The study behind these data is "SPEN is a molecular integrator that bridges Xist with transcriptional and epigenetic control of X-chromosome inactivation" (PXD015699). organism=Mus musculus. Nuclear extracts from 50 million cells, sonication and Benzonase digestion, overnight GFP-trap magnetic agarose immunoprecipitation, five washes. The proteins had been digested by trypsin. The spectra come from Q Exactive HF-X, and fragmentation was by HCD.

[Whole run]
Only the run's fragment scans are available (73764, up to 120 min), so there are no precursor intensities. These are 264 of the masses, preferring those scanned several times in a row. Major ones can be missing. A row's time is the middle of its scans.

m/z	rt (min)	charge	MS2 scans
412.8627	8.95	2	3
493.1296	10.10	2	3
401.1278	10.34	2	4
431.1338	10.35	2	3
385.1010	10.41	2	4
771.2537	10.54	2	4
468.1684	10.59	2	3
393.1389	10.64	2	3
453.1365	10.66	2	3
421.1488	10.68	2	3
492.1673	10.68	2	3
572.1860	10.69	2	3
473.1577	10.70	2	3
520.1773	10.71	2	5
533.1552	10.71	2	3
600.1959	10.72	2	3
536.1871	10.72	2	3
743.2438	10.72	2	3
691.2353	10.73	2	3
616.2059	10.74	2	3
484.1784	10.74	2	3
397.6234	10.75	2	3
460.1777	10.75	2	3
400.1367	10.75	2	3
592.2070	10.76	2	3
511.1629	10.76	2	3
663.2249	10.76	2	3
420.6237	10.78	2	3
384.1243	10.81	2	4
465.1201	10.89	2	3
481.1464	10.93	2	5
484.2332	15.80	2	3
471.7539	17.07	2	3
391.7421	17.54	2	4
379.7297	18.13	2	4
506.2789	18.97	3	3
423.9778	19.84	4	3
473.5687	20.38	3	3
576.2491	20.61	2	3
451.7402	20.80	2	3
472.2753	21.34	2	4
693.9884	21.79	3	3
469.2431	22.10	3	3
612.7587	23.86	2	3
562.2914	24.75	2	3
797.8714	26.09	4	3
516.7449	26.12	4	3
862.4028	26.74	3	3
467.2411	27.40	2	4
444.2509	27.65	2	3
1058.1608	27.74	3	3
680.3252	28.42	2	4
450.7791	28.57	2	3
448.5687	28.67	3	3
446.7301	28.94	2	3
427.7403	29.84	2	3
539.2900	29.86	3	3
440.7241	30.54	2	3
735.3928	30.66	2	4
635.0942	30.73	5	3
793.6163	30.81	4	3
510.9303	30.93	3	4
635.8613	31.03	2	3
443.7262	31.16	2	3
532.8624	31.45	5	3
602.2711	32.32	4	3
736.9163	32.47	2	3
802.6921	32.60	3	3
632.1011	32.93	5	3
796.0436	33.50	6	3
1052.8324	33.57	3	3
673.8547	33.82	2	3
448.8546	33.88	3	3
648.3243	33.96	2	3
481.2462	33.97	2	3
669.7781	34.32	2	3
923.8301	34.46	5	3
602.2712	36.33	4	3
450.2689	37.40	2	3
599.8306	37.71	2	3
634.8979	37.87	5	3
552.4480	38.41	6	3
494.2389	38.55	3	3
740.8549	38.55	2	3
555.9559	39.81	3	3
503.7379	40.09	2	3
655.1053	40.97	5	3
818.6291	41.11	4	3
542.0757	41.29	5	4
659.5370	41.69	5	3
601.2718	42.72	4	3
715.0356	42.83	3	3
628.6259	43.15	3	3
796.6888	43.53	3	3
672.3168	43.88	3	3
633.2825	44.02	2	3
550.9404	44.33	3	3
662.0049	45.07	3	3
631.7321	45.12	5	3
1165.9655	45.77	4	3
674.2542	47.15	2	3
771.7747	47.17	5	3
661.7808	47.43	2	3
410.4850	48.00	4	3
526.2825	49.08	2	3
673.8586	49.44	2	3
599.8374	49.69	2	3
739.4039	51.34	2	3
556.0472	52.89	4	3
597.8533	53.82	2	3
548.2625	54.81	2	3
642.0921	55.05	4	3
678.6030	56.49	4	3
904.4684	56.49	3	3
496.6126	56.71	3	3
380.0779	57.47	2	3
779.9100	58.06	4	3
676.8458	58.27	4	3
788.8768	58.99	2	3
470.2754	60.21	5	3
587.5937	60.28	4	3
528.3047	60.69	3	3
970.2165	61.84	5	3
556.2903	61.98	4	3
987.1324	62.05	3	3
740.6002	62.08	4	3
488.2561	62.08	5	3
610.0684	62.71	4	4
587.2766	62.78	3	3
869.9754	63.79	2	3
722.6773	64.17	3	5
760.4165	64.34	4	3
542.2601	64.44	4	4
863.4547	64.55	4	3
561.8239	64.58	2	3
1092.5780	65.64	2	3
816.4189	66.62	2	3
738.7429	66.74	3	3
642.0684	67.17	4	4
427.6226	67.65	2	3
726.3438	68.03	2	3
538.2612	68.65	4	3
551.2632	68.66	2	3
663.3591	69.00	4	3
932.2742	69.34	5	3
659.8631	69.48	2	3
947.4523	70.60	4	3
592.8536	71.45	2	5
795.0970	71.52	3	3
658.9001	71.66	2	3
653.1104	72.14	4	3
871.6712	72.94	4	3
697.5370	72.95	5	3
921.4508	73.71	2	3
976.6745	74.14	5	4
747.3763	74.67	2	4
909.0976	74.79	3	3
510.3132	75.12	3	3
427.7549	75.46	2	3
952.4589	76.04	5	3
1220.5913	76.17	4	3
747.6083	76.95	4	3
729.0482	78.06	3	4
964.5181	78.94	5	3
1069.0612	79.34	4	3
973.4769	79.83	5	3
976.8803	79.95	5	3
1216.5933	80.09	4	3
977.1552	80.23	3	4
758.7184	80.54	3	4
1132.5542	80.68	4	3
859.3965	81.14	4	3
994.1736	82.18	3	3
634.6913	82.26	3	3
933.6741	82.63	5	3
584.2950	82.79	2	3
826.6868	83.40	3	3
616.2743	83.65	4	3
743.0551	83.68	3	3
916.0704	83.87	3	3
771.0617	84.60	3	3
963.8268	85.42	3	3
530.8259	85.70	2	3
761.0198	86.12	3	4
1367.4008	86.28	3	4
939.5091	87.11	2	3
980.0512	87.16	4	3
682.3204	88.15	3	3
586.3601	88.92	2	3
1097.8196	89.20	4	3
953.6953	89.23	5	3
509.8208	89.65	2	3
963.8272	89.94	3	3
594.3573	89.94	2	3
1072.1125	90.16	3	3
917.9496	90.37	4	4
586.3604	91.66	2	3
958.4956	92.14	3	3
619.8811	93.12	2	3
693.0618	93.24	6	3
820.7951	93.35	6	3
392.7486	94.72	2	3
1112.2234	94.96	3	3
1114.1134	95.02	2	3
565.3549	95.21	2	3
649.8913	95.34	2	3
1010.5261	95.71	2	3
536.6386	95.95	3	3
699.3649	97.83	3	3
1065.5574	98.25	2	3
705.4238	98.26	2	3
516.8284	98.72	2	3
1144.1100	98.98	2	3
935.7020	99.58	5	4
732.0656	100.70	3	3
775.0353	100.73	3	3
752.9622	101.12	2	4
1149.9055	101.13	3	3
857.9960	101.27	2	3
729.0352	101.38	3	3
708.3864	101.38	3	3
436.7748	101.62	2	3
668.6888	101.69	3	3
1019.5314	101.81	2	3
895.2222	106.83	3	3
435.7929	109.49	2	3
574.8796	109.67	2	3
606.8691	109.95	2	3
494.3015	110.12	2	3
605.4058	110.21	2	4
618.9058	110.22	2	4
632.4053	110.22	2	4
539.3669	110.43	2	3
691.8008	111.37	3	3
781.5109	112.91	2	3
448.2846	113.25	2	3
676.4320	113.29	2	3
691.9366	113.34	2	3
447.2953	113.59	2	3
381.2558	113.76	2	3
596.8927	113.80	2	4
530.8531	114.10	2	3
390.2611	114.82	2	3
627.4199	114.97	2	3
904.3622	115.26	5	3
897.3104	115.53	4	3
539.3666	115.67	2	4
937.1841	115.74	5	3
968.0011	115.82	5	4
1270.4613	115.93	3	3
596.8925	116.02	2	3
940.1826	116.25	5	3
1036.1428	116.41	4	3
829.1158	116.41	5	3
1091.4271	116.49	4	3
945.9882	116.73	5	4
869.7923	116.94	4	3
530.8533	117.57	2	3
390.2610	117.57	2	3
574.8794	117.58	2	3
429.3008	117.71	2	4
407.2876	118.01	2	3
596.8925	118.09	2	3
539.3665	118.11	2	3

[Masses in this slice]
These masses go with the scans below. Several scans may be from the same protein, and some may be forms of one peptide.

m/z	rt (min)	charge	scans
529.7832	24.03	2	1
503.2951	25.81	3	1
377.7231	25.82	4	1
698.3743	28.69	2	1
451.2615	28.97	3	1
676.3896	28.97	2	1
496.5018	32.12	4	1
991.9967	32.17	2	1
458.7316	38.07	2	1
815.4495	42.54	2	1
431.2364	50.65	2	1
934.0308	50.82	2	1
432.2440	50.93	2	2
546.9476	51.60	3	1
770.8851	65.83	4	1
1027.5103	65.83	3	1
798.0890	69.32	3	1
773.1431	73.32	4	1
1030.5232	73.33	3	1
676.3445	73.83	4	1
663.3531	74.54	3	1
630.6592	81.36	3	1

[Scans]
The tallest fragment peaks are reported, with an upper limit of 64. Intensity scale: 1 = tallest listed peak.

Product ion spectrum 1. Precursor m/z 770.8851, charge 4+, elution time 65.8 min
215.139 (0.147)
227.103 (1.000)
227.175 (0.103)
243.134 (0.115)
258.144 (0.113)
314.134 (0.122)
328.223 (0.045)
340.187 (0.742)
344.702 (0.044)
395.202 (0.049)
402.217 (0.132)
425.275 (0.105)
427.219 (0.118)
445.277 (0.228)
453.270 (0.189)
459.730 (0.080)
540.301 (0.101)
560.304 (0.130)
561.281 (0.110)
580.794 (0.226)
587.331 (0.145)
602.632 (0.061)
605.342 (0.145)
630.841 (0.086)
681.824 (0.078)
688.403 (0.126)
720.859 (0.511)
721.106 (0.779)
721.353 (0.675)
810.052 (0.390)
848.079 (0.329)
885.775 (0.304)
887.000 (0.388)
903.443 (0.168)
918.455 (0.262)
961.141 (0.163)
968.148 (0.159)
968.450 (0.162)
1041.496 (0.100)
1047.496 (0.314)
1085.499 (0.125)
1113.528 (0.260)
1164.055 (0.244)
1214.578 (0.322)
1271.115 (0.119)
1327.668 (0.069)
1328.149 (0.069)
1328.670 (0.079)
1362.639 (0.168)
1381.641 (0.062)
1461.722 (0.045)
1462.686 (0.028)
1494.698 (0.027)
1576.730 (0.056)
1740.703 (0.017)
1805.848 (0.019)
Proposed peptide: LSPELLTTGSFETKDVSDIEDDKDGIQK
Probability: 0.99
From: Hexokinase-2 (Hk2, O08528)
What each peak is:
258.144 y2-NH3
314.134 internal-SPE
328.223 internal-LLT
340.187 internal-PEL
344.702 y6²⁺
402.217 y7²⁺
427.219 b4
445.277 y4
453.270 internal-PELL
459.730 y8²⁺
540.301 b5
560.304 y5
580.794 y10²⁺
602.632 y16³⁺
681.824 y12²⁺
688.403 y6
720.859 y26⁴⁺
721.106 y26⁴⁺ M+1
721.353 y26⁴⁺ M+2
810.052 y22³⁺
903.443 y16²⁺
918.455 y8
1041.496 y18²⁺
1047.496 y9
1113.528 y20²⁺
1164.055 y21²⁺
1214.578 y22²⁺
1271.115 y23²⁺
1327.668 y24²⁺
1362.639 y12
1461.722 y13
1576.730 y14

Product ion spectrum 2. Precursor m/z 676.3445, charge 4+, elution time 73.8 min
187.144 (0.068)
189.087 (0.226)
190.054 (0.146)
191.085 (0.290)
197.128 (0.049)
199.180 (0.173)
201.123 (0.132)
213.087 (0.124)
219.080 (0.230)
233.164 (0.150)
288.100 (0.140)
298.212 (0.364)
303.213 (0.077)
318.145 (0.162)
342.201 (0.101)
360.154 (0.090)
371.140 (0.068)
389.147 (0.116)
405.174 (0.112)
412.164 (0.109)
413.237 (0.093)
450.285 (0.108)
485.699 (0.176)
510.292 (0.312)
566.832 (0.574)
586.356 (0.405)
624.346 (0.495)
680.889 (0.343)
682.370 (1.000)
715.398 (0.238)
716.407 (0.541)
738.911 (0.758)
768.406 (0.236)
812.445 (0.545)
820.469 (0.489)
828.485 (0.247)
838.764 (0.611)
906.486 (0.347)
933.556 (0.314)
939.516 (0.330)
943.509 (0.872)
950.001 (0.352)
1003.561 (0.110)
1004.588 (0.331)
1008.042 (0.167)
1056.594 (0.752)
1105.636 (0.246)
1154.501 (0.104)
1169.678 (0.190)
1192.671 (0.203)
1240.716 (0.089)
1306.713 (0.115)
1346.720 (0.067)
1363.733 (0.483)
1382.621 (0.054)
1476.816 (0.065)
Proposed peptide: STPDGTEHGEFLALDLGGTNFRVLR
Probability: 0.90
From: Hexokinase-2 (Hk2, O08528)
What each peak is:
189.087 b2
298.212 internal-LAL
342.201 internal-LDL
413.237 internal-LALD
510.292 y9²⁺
566.832 y10²⁺
624.346 y11²⁺
680.889 y12²⁺
716.407 y13²⁺
838.764 y23³⁺
939.516 y17²⁺
1008.042 y18²⁺

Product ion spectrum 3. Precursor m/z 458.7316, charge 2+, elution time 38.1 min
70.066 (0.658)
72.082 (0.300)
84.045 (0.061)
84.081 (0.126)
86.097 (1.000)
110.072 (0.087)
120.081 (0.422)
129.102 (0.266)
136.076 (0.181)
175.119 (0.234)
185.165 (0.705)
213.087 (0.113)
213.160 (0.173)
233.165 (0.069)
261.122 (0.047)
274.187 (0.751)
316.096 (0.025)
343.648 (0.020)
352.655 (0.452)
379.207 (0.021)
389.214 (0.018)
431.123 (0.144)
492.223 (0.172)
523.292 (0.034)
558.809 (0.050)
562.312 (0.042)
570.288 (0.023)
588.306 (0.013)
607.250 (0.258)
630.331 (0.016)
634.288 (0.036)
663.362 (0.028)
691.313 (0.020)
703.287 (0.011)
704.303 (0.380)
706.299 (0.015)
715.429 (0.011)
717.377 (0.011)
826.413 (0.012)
Proposed peptide: LVPDCDVR
Probability: 0.99
From: Hexokinase-2 (Hk2, O08528)
What each peak is:
70.066 immonium P
72.082 immonium V
86.097 immonium L/I
175.119 y1
185.165 a2
213.087 internal-PD
213.160 b2
274.187 y2
316.096 internal-PDC
343.648 y6-H2O²⁺
352.655 y6²⁺
389.214 y3
431.123 internal-PDCD
492.223 y4
607.250 y5
704.303 y6

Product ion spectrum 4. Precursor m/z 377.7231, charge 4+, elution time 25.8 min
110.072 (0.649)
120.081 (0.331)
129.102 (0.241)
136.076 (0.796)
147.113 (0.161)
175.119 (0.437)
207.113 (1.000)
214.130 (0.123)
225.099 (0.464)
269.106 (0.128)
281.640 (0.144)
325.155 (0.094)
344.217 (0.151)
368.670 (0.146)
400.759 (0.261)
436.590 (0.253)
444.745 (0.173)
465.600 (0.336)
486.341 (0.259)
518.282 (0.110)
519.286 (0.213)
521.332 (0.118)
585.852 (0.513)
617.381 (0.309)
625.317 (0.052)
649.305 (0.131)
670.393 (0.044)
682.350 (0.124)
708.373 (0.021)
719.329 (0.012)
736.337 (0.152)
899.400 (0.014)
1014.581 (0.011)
Proposed peptide: LSHEQLLEVKRR
Probability: 0.99
From: Hexokinase-2 (Hk2, O08528)
What each peak is:
110.072 immonium H
175.119 y1
344.217 y5²⁺
400.759 y6²⁺
436.590 y10³⁺
465.600 y11³⁺
521.332 y8²⁺
585.852 y9²⁺
708.373 b6

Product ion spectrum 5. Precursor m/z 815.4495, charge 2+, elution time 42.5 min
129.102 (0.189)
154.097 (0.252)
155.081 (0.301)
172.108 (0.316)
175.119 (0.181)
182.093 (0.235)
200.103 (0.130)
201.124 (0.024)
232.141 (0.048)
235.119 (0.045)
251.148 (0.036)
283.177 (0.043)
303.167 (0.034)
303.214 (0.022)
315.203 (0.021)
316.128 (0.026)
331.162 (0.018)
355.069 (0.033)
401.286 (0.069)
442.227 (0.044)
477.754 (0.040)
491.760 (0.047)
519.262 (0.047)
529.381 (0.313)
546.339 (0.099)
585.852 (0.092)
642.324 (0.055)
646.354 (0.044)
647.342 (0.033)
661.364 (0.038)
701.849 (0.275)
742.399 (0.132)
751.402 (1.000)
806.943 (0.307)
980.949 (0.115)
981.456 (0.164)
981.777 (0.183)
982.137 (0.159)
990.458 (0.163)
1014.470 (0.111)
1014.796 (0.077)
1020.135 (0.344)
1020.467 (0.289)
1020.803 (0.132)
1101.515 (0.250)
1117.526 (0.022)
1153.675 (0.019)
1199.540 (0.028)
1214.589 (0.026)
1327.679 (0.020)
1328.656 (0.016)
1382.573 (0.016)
Proposed peptide: SSGVEGRDVVDLIRK
Probability: 0.90
From: Hexokinase-2 (Hk2, O08528)
What each peak is:
129.102 y1-H2O
303.167 a4
303.214 y2
331.162 b4
529.381 y4
585.852 y10²⁺
742.399 b14²⁺
806.943 precursor-NH3²⁺
1101.515 b11
1153.675 y10-NH3
1214.589 b12
1327.679 b13

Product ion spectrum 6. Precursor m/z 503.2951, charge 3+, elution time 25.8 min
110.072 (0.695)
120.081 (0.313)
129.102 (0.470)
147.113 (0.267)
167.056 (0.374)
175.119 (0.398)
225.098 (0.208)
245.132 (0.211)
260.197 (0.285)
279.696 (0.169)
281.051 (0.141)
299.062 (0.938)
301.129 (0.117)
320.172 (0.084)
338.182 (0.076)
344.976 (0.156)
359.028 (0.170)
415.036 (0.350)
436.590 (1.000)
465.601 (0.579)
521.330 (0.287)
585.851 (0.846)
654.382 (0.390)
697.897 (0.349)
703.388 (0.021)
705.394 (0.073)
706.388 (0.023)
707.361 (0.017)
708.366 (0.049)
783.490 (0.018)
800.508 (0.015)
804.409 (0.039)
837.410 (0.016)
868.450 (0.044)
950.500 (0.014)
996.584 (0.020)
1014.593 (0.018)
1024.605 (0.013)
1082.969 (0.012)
Same neutral mass as scan 4, in a different charge state and at about the same time. Recurring here: scan 4's b6, y1, y8²⁺, y9²⁺, y10³⁺ and y11³⁺.
Proposed peptide: LSHEQLLEVKRR
Probability: 0.99
From: Hexokinase-2 (Hk2, O08528)
What each peak is:
110.072 immonium H
175.119 y1
279.696 y4²⁺
320.172 b3-H2O
338.182 b3
436.590 y10³⁺
465.601 y11³⁺
521.330 y8²⁺
585.851 y9²⁺
654.382 y10²⁺
697.897 y11²⁺
708.366 b6
783.490 y6-NH3
800.508 y6
950.500 b8

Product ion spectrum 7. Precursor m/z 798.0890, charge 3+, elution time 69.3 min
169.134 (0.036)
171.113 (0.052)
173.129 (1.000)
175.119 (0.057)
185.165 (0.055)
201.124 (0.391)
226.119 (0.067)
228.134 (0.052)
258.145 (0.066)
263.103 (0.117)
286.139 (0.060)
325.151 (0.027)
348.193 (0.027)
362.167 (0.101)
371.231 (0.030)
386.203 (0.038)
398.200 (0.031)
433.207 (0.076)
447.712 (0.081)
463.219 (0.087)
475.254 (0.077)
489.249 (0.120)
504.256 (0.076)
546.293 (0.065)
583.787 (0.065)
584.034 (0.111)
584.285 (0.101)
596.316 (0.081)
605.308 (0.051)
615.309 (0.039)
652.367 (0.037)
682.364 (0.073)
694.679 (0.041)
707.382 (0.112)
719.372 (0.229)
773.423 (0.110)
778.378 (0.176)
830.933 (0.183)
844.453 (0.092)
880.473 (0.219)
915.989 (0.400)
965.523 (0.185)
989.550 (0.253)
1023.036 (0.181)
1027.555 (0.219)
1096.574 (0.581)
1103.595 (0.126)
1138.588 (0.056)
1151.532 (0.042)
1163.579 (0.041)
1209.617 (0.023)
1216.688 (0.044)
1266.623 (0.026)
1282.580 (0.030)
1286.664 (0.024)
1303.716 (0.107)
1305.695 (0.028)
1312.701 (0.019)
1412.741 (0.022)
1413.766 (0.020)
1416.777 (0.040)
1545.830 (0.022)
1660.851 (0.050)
Proposed peptide: TVFDVAVDELSLNPGKQRFEK
Probability: 0.99
From: Hexokinase-2 (Hk2, O08528)
What each peak is:
171.113 internal-VA
173.129 a2
201.124 b2
228.134 internal-LN
258.145 y2-H2O
263.103 internal-FD
286.139 internal-DVA
348.193 b3
433.207 internal-FDVA
463.219 b4
615.309 b6-H2O
652.367 y11²⁺
682.364 y18³⁺
707.382 y5
773.423 y13²⁺
830.933 y14²⁺
880.473 y15²⁺
915.989 y16²⁺
965.523 y17²⁺
989.550 y8
1023.036 y18²⁺
1096.574 y19²⁺
1103.595 y9
1216.688 y10
1286.664 y11-NH3
1303.716 y11
1416.777 y12
1545.830 y13
1660.851 y14

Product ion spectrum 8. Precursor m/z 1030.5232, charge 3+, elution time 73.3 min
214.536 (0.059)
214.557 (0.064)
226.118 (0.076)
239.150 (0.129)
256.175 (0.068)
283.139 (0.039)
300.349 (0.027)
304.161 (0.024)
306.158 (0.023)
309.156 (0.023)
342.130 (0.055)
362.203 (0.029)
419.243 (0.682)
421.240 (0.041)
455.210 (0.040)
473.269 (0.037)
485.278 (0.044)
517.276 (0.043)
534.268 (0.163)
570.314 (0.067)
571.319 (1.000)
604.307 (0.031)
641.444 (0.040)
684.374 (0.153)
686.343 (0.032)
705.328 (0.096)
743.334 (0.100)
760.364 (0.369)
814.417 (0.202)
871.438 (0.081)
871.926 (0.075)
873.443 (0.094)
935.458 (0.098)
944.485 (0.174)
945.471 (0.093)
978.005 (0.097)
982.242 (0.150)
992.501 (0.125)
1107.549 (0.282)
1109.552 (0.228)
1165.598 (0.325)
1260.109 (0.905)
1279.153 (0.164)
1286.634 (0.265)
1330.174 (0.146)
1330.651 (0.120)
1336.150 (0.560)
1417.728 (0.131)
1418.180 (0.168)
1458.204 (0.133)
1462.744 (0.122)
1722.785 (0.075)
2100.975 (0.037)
Proposed peptide: VRVTDNGLQRVEMENQIYAIPEDIMR
Probability: 0.99
From: Hexokinase-2 (Hk2, O08528)
What each peak is:
239.150 b2-NH3
256.175 b2
306.158 y2
342.130 internal-PED
419.243 y3
455.210 internal-IPED
534.268 y4
570.314 b10²⁺
571.319 b5
684.374 b12²⁺
743.334 y6-NH3
760.364 y6
814.417 b14²⁺
871.438 b15²⁺
873.443 y7
935.458 b16²⁺
944.485 y8
1107.549 y9
1109.552 y18-NH3²⁺
1165.598 b20²⁺
1260.109 y21²⁺
1336.150 b23²⁺
1458.204 b25²⁺
1462.744 y12
1722.785 y14

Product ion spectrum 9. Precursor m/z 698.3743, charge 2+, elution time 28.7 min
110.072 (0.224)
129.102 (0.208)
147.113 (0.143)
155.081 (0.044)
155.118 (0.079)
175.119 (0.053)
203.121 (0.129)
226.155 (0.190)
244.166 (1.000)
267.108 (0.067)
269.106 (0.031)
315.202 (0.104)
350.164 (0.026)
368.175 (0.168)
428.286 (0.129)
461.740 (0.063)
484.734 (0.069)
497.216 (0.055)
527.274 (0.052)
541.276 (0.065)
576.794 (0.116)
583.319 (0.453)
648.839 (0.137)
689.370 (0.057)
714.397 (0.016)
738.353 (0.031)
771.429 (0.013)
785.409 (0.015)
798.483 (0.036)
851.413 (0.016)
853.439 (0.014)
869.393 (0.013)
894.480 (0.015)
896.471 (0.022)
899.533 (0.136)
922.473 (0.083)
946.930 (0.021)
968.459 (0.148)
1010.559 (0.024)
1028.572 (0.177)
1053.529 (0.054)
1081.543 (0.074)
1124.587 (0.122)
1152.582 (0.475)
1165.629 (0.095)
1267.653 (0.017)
Proposed peptide: VMHETVRDLAPK
Probability: 0.99
From: Hexokinase-2 (Hk2, O08528)
What each peak is:
110.072 immonium H
129.102 y1-H2O
147.113 y1
203.121 a2
226.155 y2-H2O
244.166 y2
267.108 internal-HE
269.106 internal-MH
315.202 y3
350.164 b3-H2O
368.175 b3
428.286 y4
484.734 b8²⁺
497.216 b4
541.276 b9²⁺
576.794 b10²⁺
583.319 y10²⁺
648.839 y11²⁺
689.370 precursor-H2O²⁺
798.483 y7
853.439 b7
899.533 y8
968.459 b8
1010.559 y9-H2O
1028.572 y9
1081.543 b9
1124.587 a10
1152.582 b10
1165.629 y10

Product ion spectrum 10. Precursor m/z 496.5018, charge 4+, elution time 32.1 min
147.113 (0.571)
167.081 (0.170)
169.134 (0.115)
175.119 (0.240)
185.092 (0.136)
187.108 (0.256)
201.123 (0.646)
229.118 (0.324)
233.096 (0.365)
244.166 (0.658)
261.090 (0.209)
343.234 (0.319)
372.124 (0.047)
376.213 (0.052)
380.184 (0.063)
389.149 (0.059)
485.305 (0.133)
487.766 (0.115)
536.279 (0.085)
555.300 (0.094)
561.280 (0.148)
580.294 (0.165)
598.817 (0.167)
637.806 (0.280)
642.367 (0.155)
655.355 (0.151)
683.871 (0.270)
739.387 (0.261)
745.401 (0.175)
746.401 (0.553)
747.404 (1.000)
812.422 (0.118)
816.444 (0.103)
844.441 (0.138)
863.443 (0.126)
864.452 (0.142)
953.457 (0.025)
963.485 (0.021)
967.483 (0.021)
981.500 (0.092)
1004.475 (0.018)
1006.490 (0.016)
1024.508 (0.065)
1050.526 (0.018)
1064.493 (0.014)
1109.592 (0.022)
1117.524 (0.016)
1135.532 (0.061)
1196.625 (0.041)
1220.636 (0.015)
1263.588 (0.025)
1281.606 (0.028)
Proposed peptide: VEMEQGLSKETHEAAPVK
Probability: 0.98
From: Hexokinase-2 (Hk2, O08528)
What each peak is:
147.113 y1
201.123 a2
229.118 b2
343.234 y3
376.213 y7²⁺
389.149 internal-MEQ
485.305 y5
555.300 y10²⁺
598.817 y11²⁺
655.355 y12²⁺
683.871 y13²⁺
739.387 y14-NH3²⁺
812.422 y15²⁺
963.485 y9-H2O
981.500 y9
1109.592 y10
1196.625 y11

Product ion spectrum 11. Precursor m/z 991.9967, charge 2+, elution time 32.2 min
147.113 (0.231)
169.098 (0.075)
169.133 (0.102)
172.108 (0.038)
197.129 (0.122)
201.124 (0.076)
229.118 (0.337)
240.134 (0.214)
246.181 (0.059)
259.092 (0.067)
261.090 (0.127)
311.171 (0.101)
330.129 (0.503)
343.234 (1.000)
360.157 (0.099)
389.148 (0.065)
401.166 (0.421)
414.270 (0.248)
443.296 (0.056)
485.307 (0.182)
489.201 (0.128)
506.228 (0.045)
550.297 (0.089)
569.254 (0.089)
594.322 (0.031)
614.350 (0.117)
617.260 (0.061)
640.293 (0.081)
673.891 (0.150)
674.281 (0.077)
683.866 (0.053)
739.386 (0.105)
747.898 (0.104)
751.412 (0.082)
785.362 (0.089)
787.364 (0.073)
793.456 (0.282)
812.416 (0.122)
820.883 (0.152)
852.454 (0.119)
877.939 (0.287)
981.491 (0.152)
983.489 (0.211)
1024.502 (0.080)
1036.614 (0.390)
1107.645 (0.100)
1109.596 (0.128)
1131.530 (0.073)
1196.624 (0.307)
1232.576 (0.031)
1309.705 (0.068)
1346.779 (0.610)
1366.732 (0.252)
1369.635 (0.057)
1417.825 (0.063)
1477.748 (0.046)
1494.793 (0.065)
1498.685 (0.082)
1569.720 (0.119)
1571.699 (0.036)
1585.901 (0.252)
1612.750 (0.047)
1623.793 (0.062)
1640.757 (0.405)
The same neutral mass as scan 10, in a different charge state and at about the same time. Shared peaks include scan 10's y1, y3, y5, y9, y10, y11, y13²⁺ and y15²⁺.
Proposed peptide: VEMEQGLSKETHEAAPVK
Probability: 0.99
From: Hexokinase-2 (Hk2, O08528)
What each peak is:
147.113 y1
169.098 internal-AP
169.133 internal-PV-CO
197.129 internal-PV
201.124 a2
229.118 b2
240.134 internal-AAP
246.181 y2
261.090 internal-EM
343.234 y3
360.157 b3
389.148 internal-MEQ
414.270 y4
485.307 y5
489.201 b4
614.350 y6
617.260 b5
674.281 b6
683.866 y13²⁺
739.386 y14-NH3²⁺
747.898 y14²⁺
751.412 y7
785.362 b14²⁺
787.364 b7
812.416 y15²⁺
820.883 b15²⁺
852.454 y8
877.939 y16²⁺
981.491 y9
983.489 precursor-NH3²⁺
1109.596 y10
1131.530 b10
1196.624 y11
1232.576 b11
1309.705 y12
1366.732 y13
1369.635 b12
1494.793 y14
1498.685 b13
1569.720 b14
1640.757 b15

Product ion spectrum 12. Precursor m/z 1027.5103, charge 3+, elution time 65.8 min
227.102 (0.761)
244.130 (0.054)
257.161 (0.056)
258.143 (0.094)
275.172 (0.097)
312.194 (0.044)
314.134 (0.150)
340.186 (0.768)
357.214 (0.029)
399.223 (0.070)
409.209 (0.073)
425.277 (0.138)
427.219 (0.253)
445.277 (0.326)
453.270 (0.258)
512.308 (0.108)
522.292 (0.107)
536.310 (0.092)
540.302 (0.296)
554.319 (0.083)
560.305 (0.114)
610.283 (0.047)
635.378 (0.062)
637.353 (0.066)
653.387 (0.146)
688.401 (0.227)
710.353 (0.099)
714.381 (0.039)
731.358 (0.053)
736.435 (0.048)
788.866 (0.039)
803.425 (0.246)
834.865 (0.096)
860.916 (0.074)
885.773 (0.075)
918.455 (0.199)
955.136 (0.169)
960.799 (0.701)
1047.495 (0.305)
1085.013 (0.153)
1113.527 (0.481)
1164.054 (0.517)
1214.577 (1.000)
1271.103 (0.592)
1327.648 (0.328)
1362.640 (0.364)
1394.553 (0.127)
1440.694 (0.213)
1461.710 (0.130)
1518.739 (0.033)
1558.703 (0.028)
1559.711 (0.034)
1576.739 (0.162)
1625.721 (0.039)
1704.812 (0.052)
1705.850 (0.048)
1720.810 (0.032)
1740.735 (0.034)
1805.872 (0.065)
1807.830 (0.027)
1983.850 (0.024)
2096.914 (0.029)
The same neutral mass as scan 1, at another charge and at about the same time. The peaks in common include scan 1's y12, y13, y14, y20²⁺, y21²⁺, y22²⁺, y23²⁺ and y24²⁺.
Proposed peptide: LSPELLTTGSFETKDVSDIEDDKDGIQK
Probability: 0.99
From: Hexokinase-2 (Hk2, O08528)
What each peak is:
227.102 internal-PE
244.130 internal-KD
257.161 y2-H2O
258.143 y2-NH3
275.172 y2
314.134 internal-SPE
340.186 internal-PEL
399.223 a4
409.209 b4-H2O
427.219 b4
445.277 y4
453.270 internal-PELL
512.308 a5
522.292 b5-H2O
540.302 b5
554.319 internal-PELLT
560.305 y5
635.378 b6-H2O
653.387 b6
688.401 y6
731.358 y13²⁺
788.866 y14²⁺
803.425 y7
918.455 y8
960.799 y26³⁺
1047.495 y9
1085.013 y19²⁺
1113.527 y20²⁺
1164.054 y21²⁺
1214.577 y22²⁺
1271.103 y23²⁺
1327.648 y24²⁺
1362.640 y12
1440.694 y26²⁺
1461.710 y13
1559.711 y14-NH3
1576.739 y14
1704.812 y15
1805.872 y16

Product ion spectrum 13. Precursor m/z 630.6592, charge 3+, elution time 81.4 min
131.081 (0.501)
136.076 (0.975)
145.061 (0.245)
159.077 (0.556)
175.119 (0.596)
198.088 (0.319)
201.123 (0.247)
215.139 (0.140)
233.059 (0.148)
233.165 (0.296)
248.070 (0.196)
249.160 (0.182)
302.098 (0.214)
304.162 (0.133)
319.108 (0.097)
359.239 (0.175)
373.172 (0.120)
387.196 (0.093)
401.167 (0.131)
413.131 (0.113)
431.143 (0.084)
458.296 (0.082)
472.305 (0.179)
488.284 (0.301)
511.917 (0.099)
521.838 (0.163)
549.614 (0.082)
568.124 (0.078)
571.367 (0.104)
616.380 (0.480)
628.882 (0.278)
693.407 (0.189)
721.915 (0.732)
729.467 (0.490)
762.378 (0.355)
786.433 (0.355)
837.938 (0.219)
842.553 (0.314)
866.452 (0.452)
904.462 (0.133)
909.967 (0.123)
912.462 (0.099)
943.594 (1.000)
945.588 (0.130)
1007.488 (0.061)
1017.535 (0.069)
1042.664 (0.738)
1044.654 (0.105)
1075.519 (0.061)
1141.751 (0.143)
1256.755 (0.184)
Proposed peptide: ASGCEGEDVVTLLKEAIR
Probability: 0.99
From: Hexokinase-2 (Hk2, O08528)
What each peak is:
131.081 a2
145.061 internal-SG
159.077 b2
175.119 y1
198.088 b3-H2O
201.123 internal-VT
215.139 internal-TL
233.059 internal-CE
248.070 internal-SGC
302.098 internal-GED
319.108 b4
359.239 y3
401.167 internal-GEDV
431.143 internal-EGED
472.305 y8²⁺
488.284 y4
521.838 y9²⁺
571.367 y10²⁺
616.380 y5
628.882 y11²⁺
693.407 y12²⁺
721.915 y13²⁺
729.467 y6
786.433 y14²⁺
837.938 y15²⁺
842.553 y7
866.452 y16²⁺
909.967 y17²⁺
943.594 y8
1042.664 y9
1256.755 y11

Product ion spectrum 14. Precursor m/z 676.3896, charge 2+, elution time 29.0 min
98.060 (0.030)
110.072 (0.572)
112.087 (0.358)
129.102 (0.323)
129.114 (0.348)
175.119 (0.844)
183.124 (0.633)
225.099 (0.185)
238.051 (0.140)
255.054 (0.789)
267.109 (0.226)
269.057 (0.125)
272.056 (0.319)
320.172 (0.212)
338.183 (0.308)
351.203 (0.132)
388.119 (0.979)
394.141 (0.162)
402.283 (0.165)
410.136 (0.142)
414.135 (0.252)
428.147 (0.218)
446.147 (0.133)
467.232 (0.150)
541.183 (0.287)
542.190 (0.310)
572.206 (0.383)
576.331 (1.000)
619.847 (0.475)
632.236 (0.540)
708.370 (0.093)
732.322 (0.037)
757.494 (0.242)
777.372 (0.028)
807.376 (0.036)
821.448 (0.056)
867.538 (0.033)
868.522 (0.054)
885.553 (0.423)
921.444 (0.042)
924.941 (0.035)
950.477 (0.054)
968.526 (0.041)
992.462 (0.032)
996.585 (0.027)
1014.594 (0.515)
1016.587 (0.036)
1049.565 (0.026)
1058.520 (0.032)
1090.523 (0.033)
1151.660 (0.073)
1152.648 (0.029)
Relative to scan 6, the neutral mass is about 156.10 Da lighter. Shared peaks include scan 6's b3, b6 and y1. Shifted by that mass, divided by the ion's charge: scan 6's y10²⁺ to 576.331 (y9²⁺ here), y11²⁺ to 619.847 (y10²⁺ here).
Proposed peptide: LSHEQLLEVKR
Probability: 0.99
From: Hexokinase-2 (Hk2, O08528)
What each peak is:
110.072 immonium H
112.087 immonium R-NH3
129.114 immonium R
175.119 y1
225.099 internal-SH
267.109 internal-HE
320.172 b3-H2O
338.183 b3
402.283 y3
576.331 y9²⁺
619.847 y10²⁺
708.370 b6
757.494 y6
821.448 b7
867.538 y7-H2O
868.522 y7-NH3
885.553 y7
996.585 y8-H2O
1014.594 y8
1049.565 b9
1151.660 y9

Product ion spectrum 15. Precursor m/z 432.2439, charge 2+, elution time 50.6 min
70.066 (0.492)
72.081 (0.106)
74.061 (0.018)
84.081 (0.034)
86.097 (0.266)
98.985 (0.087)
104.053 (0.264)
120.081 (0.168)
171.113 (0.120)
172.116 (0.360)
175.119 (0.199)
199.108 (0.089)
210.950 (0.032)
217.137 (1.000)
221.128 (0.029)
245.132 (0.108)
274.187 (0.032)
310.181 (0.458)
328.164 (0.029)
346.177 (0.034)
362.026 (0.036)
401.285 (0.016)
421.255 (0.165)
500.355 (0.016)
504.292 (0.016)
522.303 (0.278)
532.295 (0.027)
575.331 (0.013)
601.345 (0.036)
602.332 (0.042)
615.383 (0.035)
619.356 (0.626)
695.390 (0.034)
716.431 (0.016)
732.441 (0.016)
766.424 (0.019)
Proposed peptide: MLPTFVR
Probability: 0.99
From: Hexokinase-2 (Hk2, O08528) (or a close relative)
What each peak is:
70.066 immonium P
72.081 immonium V
74.061 immonium T
86.097 immonium L/I
104.053 immonium M
120.081 immonium F
171.113 internal-PT-CO
175.119 y1
199.108 internal-PT
217.137 a2
245.132 b2
274.187 y2
310.181 y5²⁺
328.164 internal-PTF-H2O
346.177 internal-PTF
421.255 y3
504.292 y4-H2O
522.303 y4
601.345 y5-H2O
602.332 y5-NH3
619.356 y5
732.441 y6

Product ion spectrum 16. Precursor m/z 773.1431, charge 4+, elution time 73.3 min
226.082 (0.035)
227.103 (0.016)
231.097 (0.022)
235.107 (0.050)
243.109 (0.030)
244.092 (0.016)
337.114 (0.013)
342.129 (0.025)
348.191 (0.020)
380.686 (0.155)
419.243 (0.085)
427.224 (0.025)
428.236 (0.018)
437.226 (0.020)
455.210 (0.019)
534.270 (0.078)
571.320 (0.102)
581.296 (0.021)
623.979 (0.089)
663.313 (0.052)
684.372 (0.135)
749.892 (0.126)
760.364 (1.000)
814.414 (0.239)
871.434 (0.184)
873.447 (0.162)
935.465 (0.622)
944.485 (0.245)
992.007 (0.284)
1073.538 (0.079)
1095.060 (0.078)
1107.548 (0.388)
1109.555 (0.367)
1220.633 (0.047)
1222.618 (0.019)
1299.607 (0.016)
The same neutral mass as scan 8, in a different charge state and at about the same time. The peaks in common include that scan's b15²⁺, b16²⁺, y3, y4, y6, y7, y8 and y9.
Proposed peptide: VRVTDNGLQRVEMENQIYAIPEDIMR
Probability: 0.99
From: Hexokinase-2 (Hk2, O08528)
What each peak is:
226.082 internal-EN-H2O
227.103 internal-PE
235.107 internal-YA
243.109 internal-NQ
244.092 internal-EN
342.129 internal-PED
348.191 internal-IYA
380.686 y6²⁺
419.243 y3
428.236 b8²⁺
437.226 y7²⁺
455.210 internal-IPED
534.270 y4
571.320 b5
581.296 b15³⁺
623.979 b16³⁺
663.313 y5
684.372 b12²⁺
749.892 b13²⁺
760.364 y6
814.414 b14²⁺
871.434 b15²⁺
873.447 y7
935.465 b16²⁺
944.485 y8
992.007 b17²⁺
1073.538 b18²⁺
1107.548 y9
1220.633 y10

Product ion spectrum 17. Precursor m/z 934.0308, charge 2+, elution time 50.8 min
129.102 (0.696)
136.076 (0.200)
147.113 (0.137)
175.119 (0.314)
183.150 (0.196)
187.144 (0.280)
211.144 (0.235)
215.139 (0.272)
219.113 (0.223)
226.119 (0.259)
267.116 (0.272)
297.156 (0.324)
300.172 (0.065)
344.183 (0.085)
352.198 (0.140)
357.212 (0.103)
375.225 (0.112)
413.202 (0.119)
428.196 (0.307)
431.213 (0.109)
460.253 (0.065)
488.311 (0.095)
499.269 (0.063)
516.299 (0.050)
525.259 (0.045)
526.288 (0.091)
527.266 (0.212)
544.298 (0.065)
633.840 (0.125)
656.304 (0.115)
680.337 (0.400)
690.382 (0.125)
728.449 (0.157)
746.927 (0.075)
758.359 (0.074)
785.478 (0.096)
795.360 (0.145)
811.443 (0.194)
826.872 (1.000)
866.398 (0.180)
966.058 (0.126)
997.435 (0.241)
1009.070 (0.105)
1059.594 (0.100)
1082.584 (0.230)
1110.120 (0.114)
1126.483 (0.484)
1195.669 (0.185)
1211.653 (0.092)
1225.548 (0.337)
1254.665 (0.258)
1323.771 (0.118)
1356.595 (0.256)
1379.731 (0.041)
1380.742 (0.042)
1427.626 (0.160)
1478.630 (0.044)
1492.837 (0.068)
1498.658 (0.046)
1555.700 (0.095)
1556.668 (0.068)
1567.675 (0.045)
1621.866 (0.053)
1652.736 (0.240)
Proposed peptide: TLESLKLSHEQLLEVK
Probability: 0.99
From: Hexokinase-2 (Hk2, O08528)
What each peak is:
129.102 y1-H2O
147.113 y1
187.144 a2
215.139 b2
344.183 b3
357.212 y3-H2O
375.225 y3
413.202 b4-H2O
431.213 b4
488.311 y4
516.299 a5
526.288 b5-H2O
544.298 b5
633.840 b11²⁺
690.382 b12²⁺
746.927 b13²⁺
785.478 b7
811.443 b14²⁺
1082.584 y9
1195.669 y10
1323.771 y11
1492.837 b13
1621.866 b14
Probably co-isolated: SKPGAAMVEMADGYAVDR, charge 2, m/z 934.44; its peaks: y1 175.119, y4 460.253, y6 680.337, y7 795.360, y8 866.398, y9 997.435, y10 1126.483, y11 1225.548, y12 1356.595, y13 1427.626, y16 1652.736

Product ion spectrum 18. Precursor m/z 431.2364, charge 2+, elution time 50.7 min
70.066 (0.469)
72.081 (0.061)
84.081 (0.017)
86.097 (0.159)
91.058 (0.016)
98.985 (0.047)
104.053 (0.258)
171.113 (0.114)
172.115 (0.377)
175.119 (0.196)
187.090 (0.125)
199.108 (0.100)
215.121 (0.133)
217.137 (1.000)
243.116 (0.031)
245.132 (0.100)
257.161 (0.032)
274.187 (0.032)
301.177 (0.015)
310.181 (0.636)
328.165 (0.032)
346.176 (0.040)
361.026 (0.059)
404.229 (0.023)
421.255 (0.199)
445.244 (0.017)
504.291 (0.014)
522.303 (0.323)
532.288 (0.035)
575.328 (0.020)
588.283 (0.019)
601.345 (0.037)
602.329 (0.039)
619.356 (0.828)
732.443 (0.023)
Proposed peptide: none found

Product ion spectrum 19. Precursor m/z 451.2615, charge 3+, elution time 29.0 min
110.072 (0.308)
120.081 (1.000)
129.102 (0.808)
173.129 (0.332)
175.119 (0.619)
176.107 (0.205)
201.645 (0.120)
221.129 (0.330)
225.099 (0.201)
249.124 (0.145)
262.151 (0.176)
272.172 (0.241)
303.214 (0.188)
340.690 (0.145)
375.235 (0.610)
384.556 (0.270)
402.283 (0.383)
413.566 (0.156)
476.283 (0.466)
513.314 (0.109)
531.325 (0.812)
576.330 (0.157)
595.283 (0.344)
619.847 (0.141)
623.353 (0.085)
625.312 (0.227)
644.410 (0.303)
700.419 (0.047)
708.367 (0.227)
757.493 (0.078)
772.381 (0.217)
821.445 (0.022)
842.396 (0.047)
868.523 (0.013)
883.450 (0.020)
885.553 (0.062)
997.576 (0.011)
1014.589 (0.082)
The same neutral mass as scan 14, in a different charge state and at about the same time. The peaks in common include that scan's b7, y1, y3, y6, y7, y8, y9²⁺ and y10²⁺.
Proposed peptide: LSHEQLLEVKR
Probability: 0.99
From: Hexokinase-2 (Hk2, O08528)
What each peak is:
110.072 immonium H
173.129 a2
175.119 y1
201.645 y3²⁺
225.099 internal-SH
303.214 y2
384.556 y9³⁺
402.283 y3
413.566 y10³⁺
513.314 y4-H2O
531.325 y4
576.330 y9²⁺
595.283 b5
619.847 y10²⁺
644.410 y5
708.367 b6
757.493 y6
821.445 b7
868.523 y7-NH3
885.553 y7
997.576 y8-NH3
1014.589 y8

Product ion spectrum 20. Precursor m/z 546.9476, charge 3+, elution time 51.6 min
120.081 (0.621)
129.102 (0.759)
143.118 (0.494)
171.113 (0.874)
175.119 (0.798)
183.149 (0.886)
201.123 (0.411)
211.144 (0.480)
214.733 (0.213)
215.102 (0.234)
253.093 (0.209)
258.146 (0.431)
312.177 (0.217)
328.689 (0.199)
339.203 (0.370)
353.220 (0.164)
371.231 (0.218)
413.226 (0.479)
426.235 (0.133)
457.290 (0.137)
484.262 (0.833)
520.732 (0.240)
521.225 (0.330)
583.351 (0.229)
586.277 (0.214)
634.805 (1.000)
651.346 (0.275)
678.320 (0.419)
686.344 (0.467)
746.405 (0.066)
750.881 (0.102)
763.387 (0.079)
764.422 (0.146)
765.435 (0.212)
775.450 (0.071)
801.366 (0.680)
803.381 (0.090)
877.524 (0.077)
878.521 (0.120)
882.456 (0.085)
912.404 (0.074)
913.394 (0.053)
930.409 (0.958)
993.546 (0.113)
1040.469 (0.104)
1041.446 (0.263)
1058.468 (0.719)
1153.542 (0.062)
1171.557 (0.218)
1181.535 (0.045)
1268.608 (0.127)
Proposed peptide: LGLSPLQEDCVATHR
Probability: 0.99
From: Hexokinase-2 (Hk2, O08528)
What each peak is:
143.118 a2
171.113 b2
175.119 y1
183.149 internal-PL-CO
201.123 internal-LS
211.144 internal-PL
258.146 internal-GLS
312.177 y2
339.203 internal-PLQ
353.220 b4-H2O
371.231 b4
413.226 y3
426.235 internal-SPLQ
484.262 y4
520.732 y9-H2O²⁺
521.225 y9-NH3²⁺
586.277 y10²⁺
634.805 y11²⁺
678.320 y12²⁺
686.344 y6
801.366 y7
912.404 y8-H2O
913.394 y8-NH3
930.409 y8
1040.469 y9-H2O
1041.446 y9-NH3
1058.468 y9
1153.542 y10-H2O
1171.557 y10
1268.608 y11

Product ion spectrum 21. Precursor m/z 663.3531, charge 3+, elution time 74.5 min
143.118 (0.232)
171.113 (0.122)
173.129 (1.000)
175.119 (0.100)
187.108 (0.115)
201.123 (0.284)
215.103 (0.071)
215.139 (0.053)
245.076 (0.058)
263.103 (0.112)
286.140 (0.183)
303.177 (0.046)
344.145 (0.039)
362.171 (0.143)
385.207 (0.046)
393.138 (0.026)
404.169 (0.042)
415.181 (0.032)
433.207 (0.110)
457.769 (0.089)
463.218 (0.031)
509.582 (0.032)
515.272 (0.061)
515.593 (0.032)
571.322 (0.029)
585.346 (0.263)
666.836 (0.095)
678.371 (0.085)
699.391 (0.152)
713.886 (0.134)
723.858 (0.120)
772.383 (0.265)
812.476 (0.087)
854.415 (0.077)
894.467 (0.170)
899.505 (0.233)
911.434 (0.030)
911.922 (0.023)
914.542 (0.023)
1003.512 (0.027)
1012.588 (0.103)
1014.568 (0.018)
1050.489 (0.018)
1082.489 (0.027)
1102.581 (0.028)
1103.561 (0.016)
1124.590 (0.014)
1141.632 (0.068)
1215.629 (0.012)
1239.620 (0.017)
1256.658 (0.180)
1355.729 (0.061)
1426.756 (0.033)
Compared with scan 7, the neutral mass is about 404.21 Da lighter. The peaks in common include that scan's b2 and b4. Shifted by that mass: scan 7's y5 to 303.177 (y2 here), y8 to 585.346 (y5 here), y9 to 699.391 (y6 here), y10 to 812.476 (y7 here), y11 to 899.505 (y8 here).
Proposed peptide: TVFDVAVDELSLNPGKQR
Probability: 0.99
From: Hexokinase-2 (Hk2, O08528)
What each peak is:
173.129 a2
175.119 y1
187.108 internal-DV-CO
201.123 b2
215.103 internal-DV
245.076 internal-DE
263.103 internal-FD
303.177 y2
344.145 internal-VDE
362.171 internal-VFD
415.181 internal-AVDE
433.207 internal-FDVA
463.218 b4
571.322 y10²⁺
585.346 y5
678.371 y12²⁺
699.391 y6
713.886 y13²⁺
812.476 y7
894.467 y16²⁺
899.505 y8
1012.588 y9
1141.632 y10
1256.658 y11
1355.729 y12
1426.756 y13
Probably co-isolated: GLDVEDVKFVINYDYPNSSEDYIHRIGR, charge 5, m/z 663.53; its peaks: b2 171.113, b3 286.140, b4 385.207, b9 1003.512, b10 1102.581

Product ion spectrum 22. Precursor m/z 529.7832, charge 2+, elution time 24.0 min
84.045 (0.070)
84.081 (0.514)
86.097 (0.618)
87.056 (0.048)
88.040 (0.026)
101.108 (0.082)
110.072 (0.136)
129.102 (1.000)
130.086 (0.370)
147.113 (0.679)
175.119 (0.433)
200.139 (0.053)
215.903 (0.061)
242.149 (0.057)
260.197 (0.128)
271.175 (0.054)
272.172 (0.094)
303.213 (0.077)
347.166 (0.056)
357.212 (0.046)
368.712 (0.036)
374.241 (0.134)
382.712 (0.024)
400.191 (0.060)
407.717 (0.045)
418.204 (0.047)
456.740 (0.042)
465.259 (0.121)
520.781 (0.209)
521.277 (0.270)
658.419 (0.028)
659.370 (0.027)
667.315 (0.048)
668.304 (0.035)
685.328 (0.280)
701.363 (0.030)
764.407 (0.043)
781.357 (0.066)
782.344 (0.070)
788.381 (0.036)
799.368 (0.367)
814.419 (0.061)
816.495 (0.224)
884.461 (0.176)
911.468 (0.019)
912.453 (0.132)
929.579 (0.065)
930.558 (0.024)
Proposed peptide: ENRGLDNLK
Probability: 0.99
From: Hexokinase-2 (Hk2, O08528)
What each peak is:
84.045 immonium E-H2O
84.081 immonium K-NH3
86.097 immonium L/I
87.056 immonium N
88.040 immonium D
101.108 immonium K
129.102 y1-H2O
130.086 y1-NH3
147.113 y1
260.197 y2
357.212 y3-NH3
374.241 y3
400.191 b3
465.259 y8²⁺
520.781 precursor-H2O²⁺
521.277 precursor-NH3²⁺
659.370 y6
667.315 b6-H2O
668.304 b6-NH3
685.328 b6
781.357 b7-H2O
782.344 b7-NH3
799.368 b7
884.461 a8
912.453 b8

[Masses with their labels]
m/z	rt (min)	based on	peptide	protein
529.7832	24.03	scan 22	ENRGLDNLK	Hk2
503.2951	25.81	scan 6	LSHEQLLEVKRR	Hk2
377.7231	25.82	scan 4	LSHEQLLEVKRR	Hk2
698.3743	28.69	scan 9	VMHETVRDLAPK	Hk2
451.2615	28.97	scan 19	LSHEQLLEVKR	Hk2
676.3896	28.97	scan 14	LSHEQLLEVKR	Hk2
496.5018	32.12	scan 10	VEMEQGLSKETHEAAPVK	Hk2
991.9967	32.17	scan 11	VEMEQGLSKETHEAAPVK	Hk2
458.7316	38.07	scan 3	LVPDCDVR	Hk2
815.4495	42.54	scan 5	SSGVEGRDVVDLIRK	Hk2
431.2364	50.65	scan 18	not assigned	-
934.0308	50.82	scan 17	TLESLKLSHEQLLEVK	Hk2
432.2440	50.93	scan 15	MLPTFVR	Hk2 (or a close relative)
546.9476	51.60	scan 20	LGLSPLQEDCVATHR	Hk2
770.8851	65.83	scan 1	LSPELLTTGSFETKDVSDIEDDKDGIQK	Hk2
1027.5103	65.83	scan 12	LSPELLTTGSFETKDVSDIEDDKDGIQK	Hk2
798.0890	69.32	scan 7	TVFDVAVDELSLNPGKQRFEK	Hk2
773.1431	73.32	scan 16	VRVTDNGLQRVEMENQIYAIPEDIMR	Hk2
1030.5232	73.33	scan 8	VRVTDNGLQRVEMENQIYAIPEDIMR	Hk2
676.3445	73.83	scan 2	STPDGTEHGEFLALDLGGTNFRVLR	Hk2
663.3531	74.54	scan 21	TVFDVAVDELSLNPGKQR	Hk2
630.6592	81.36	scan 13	ASGCEGEDVVTLLKEAIR	Hk2

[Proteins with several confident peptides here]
- Scans 1, 2, 3, 4, 5, 6, 7, 8, 9, 10, 11, 12, 13, 14, 15, 16, 17, 19, 20, 21 and 22: 16 peptides of Hexokinase-2 (Hk2, O08528). These scans cover residues 63-120, 177-191, 324-351, 359-373, 434-441, 473-490, 493-510, 625-642, 723-743, 847-855 and 874-885 of its 917 residues. 1 of the peptides could also come from a close relative.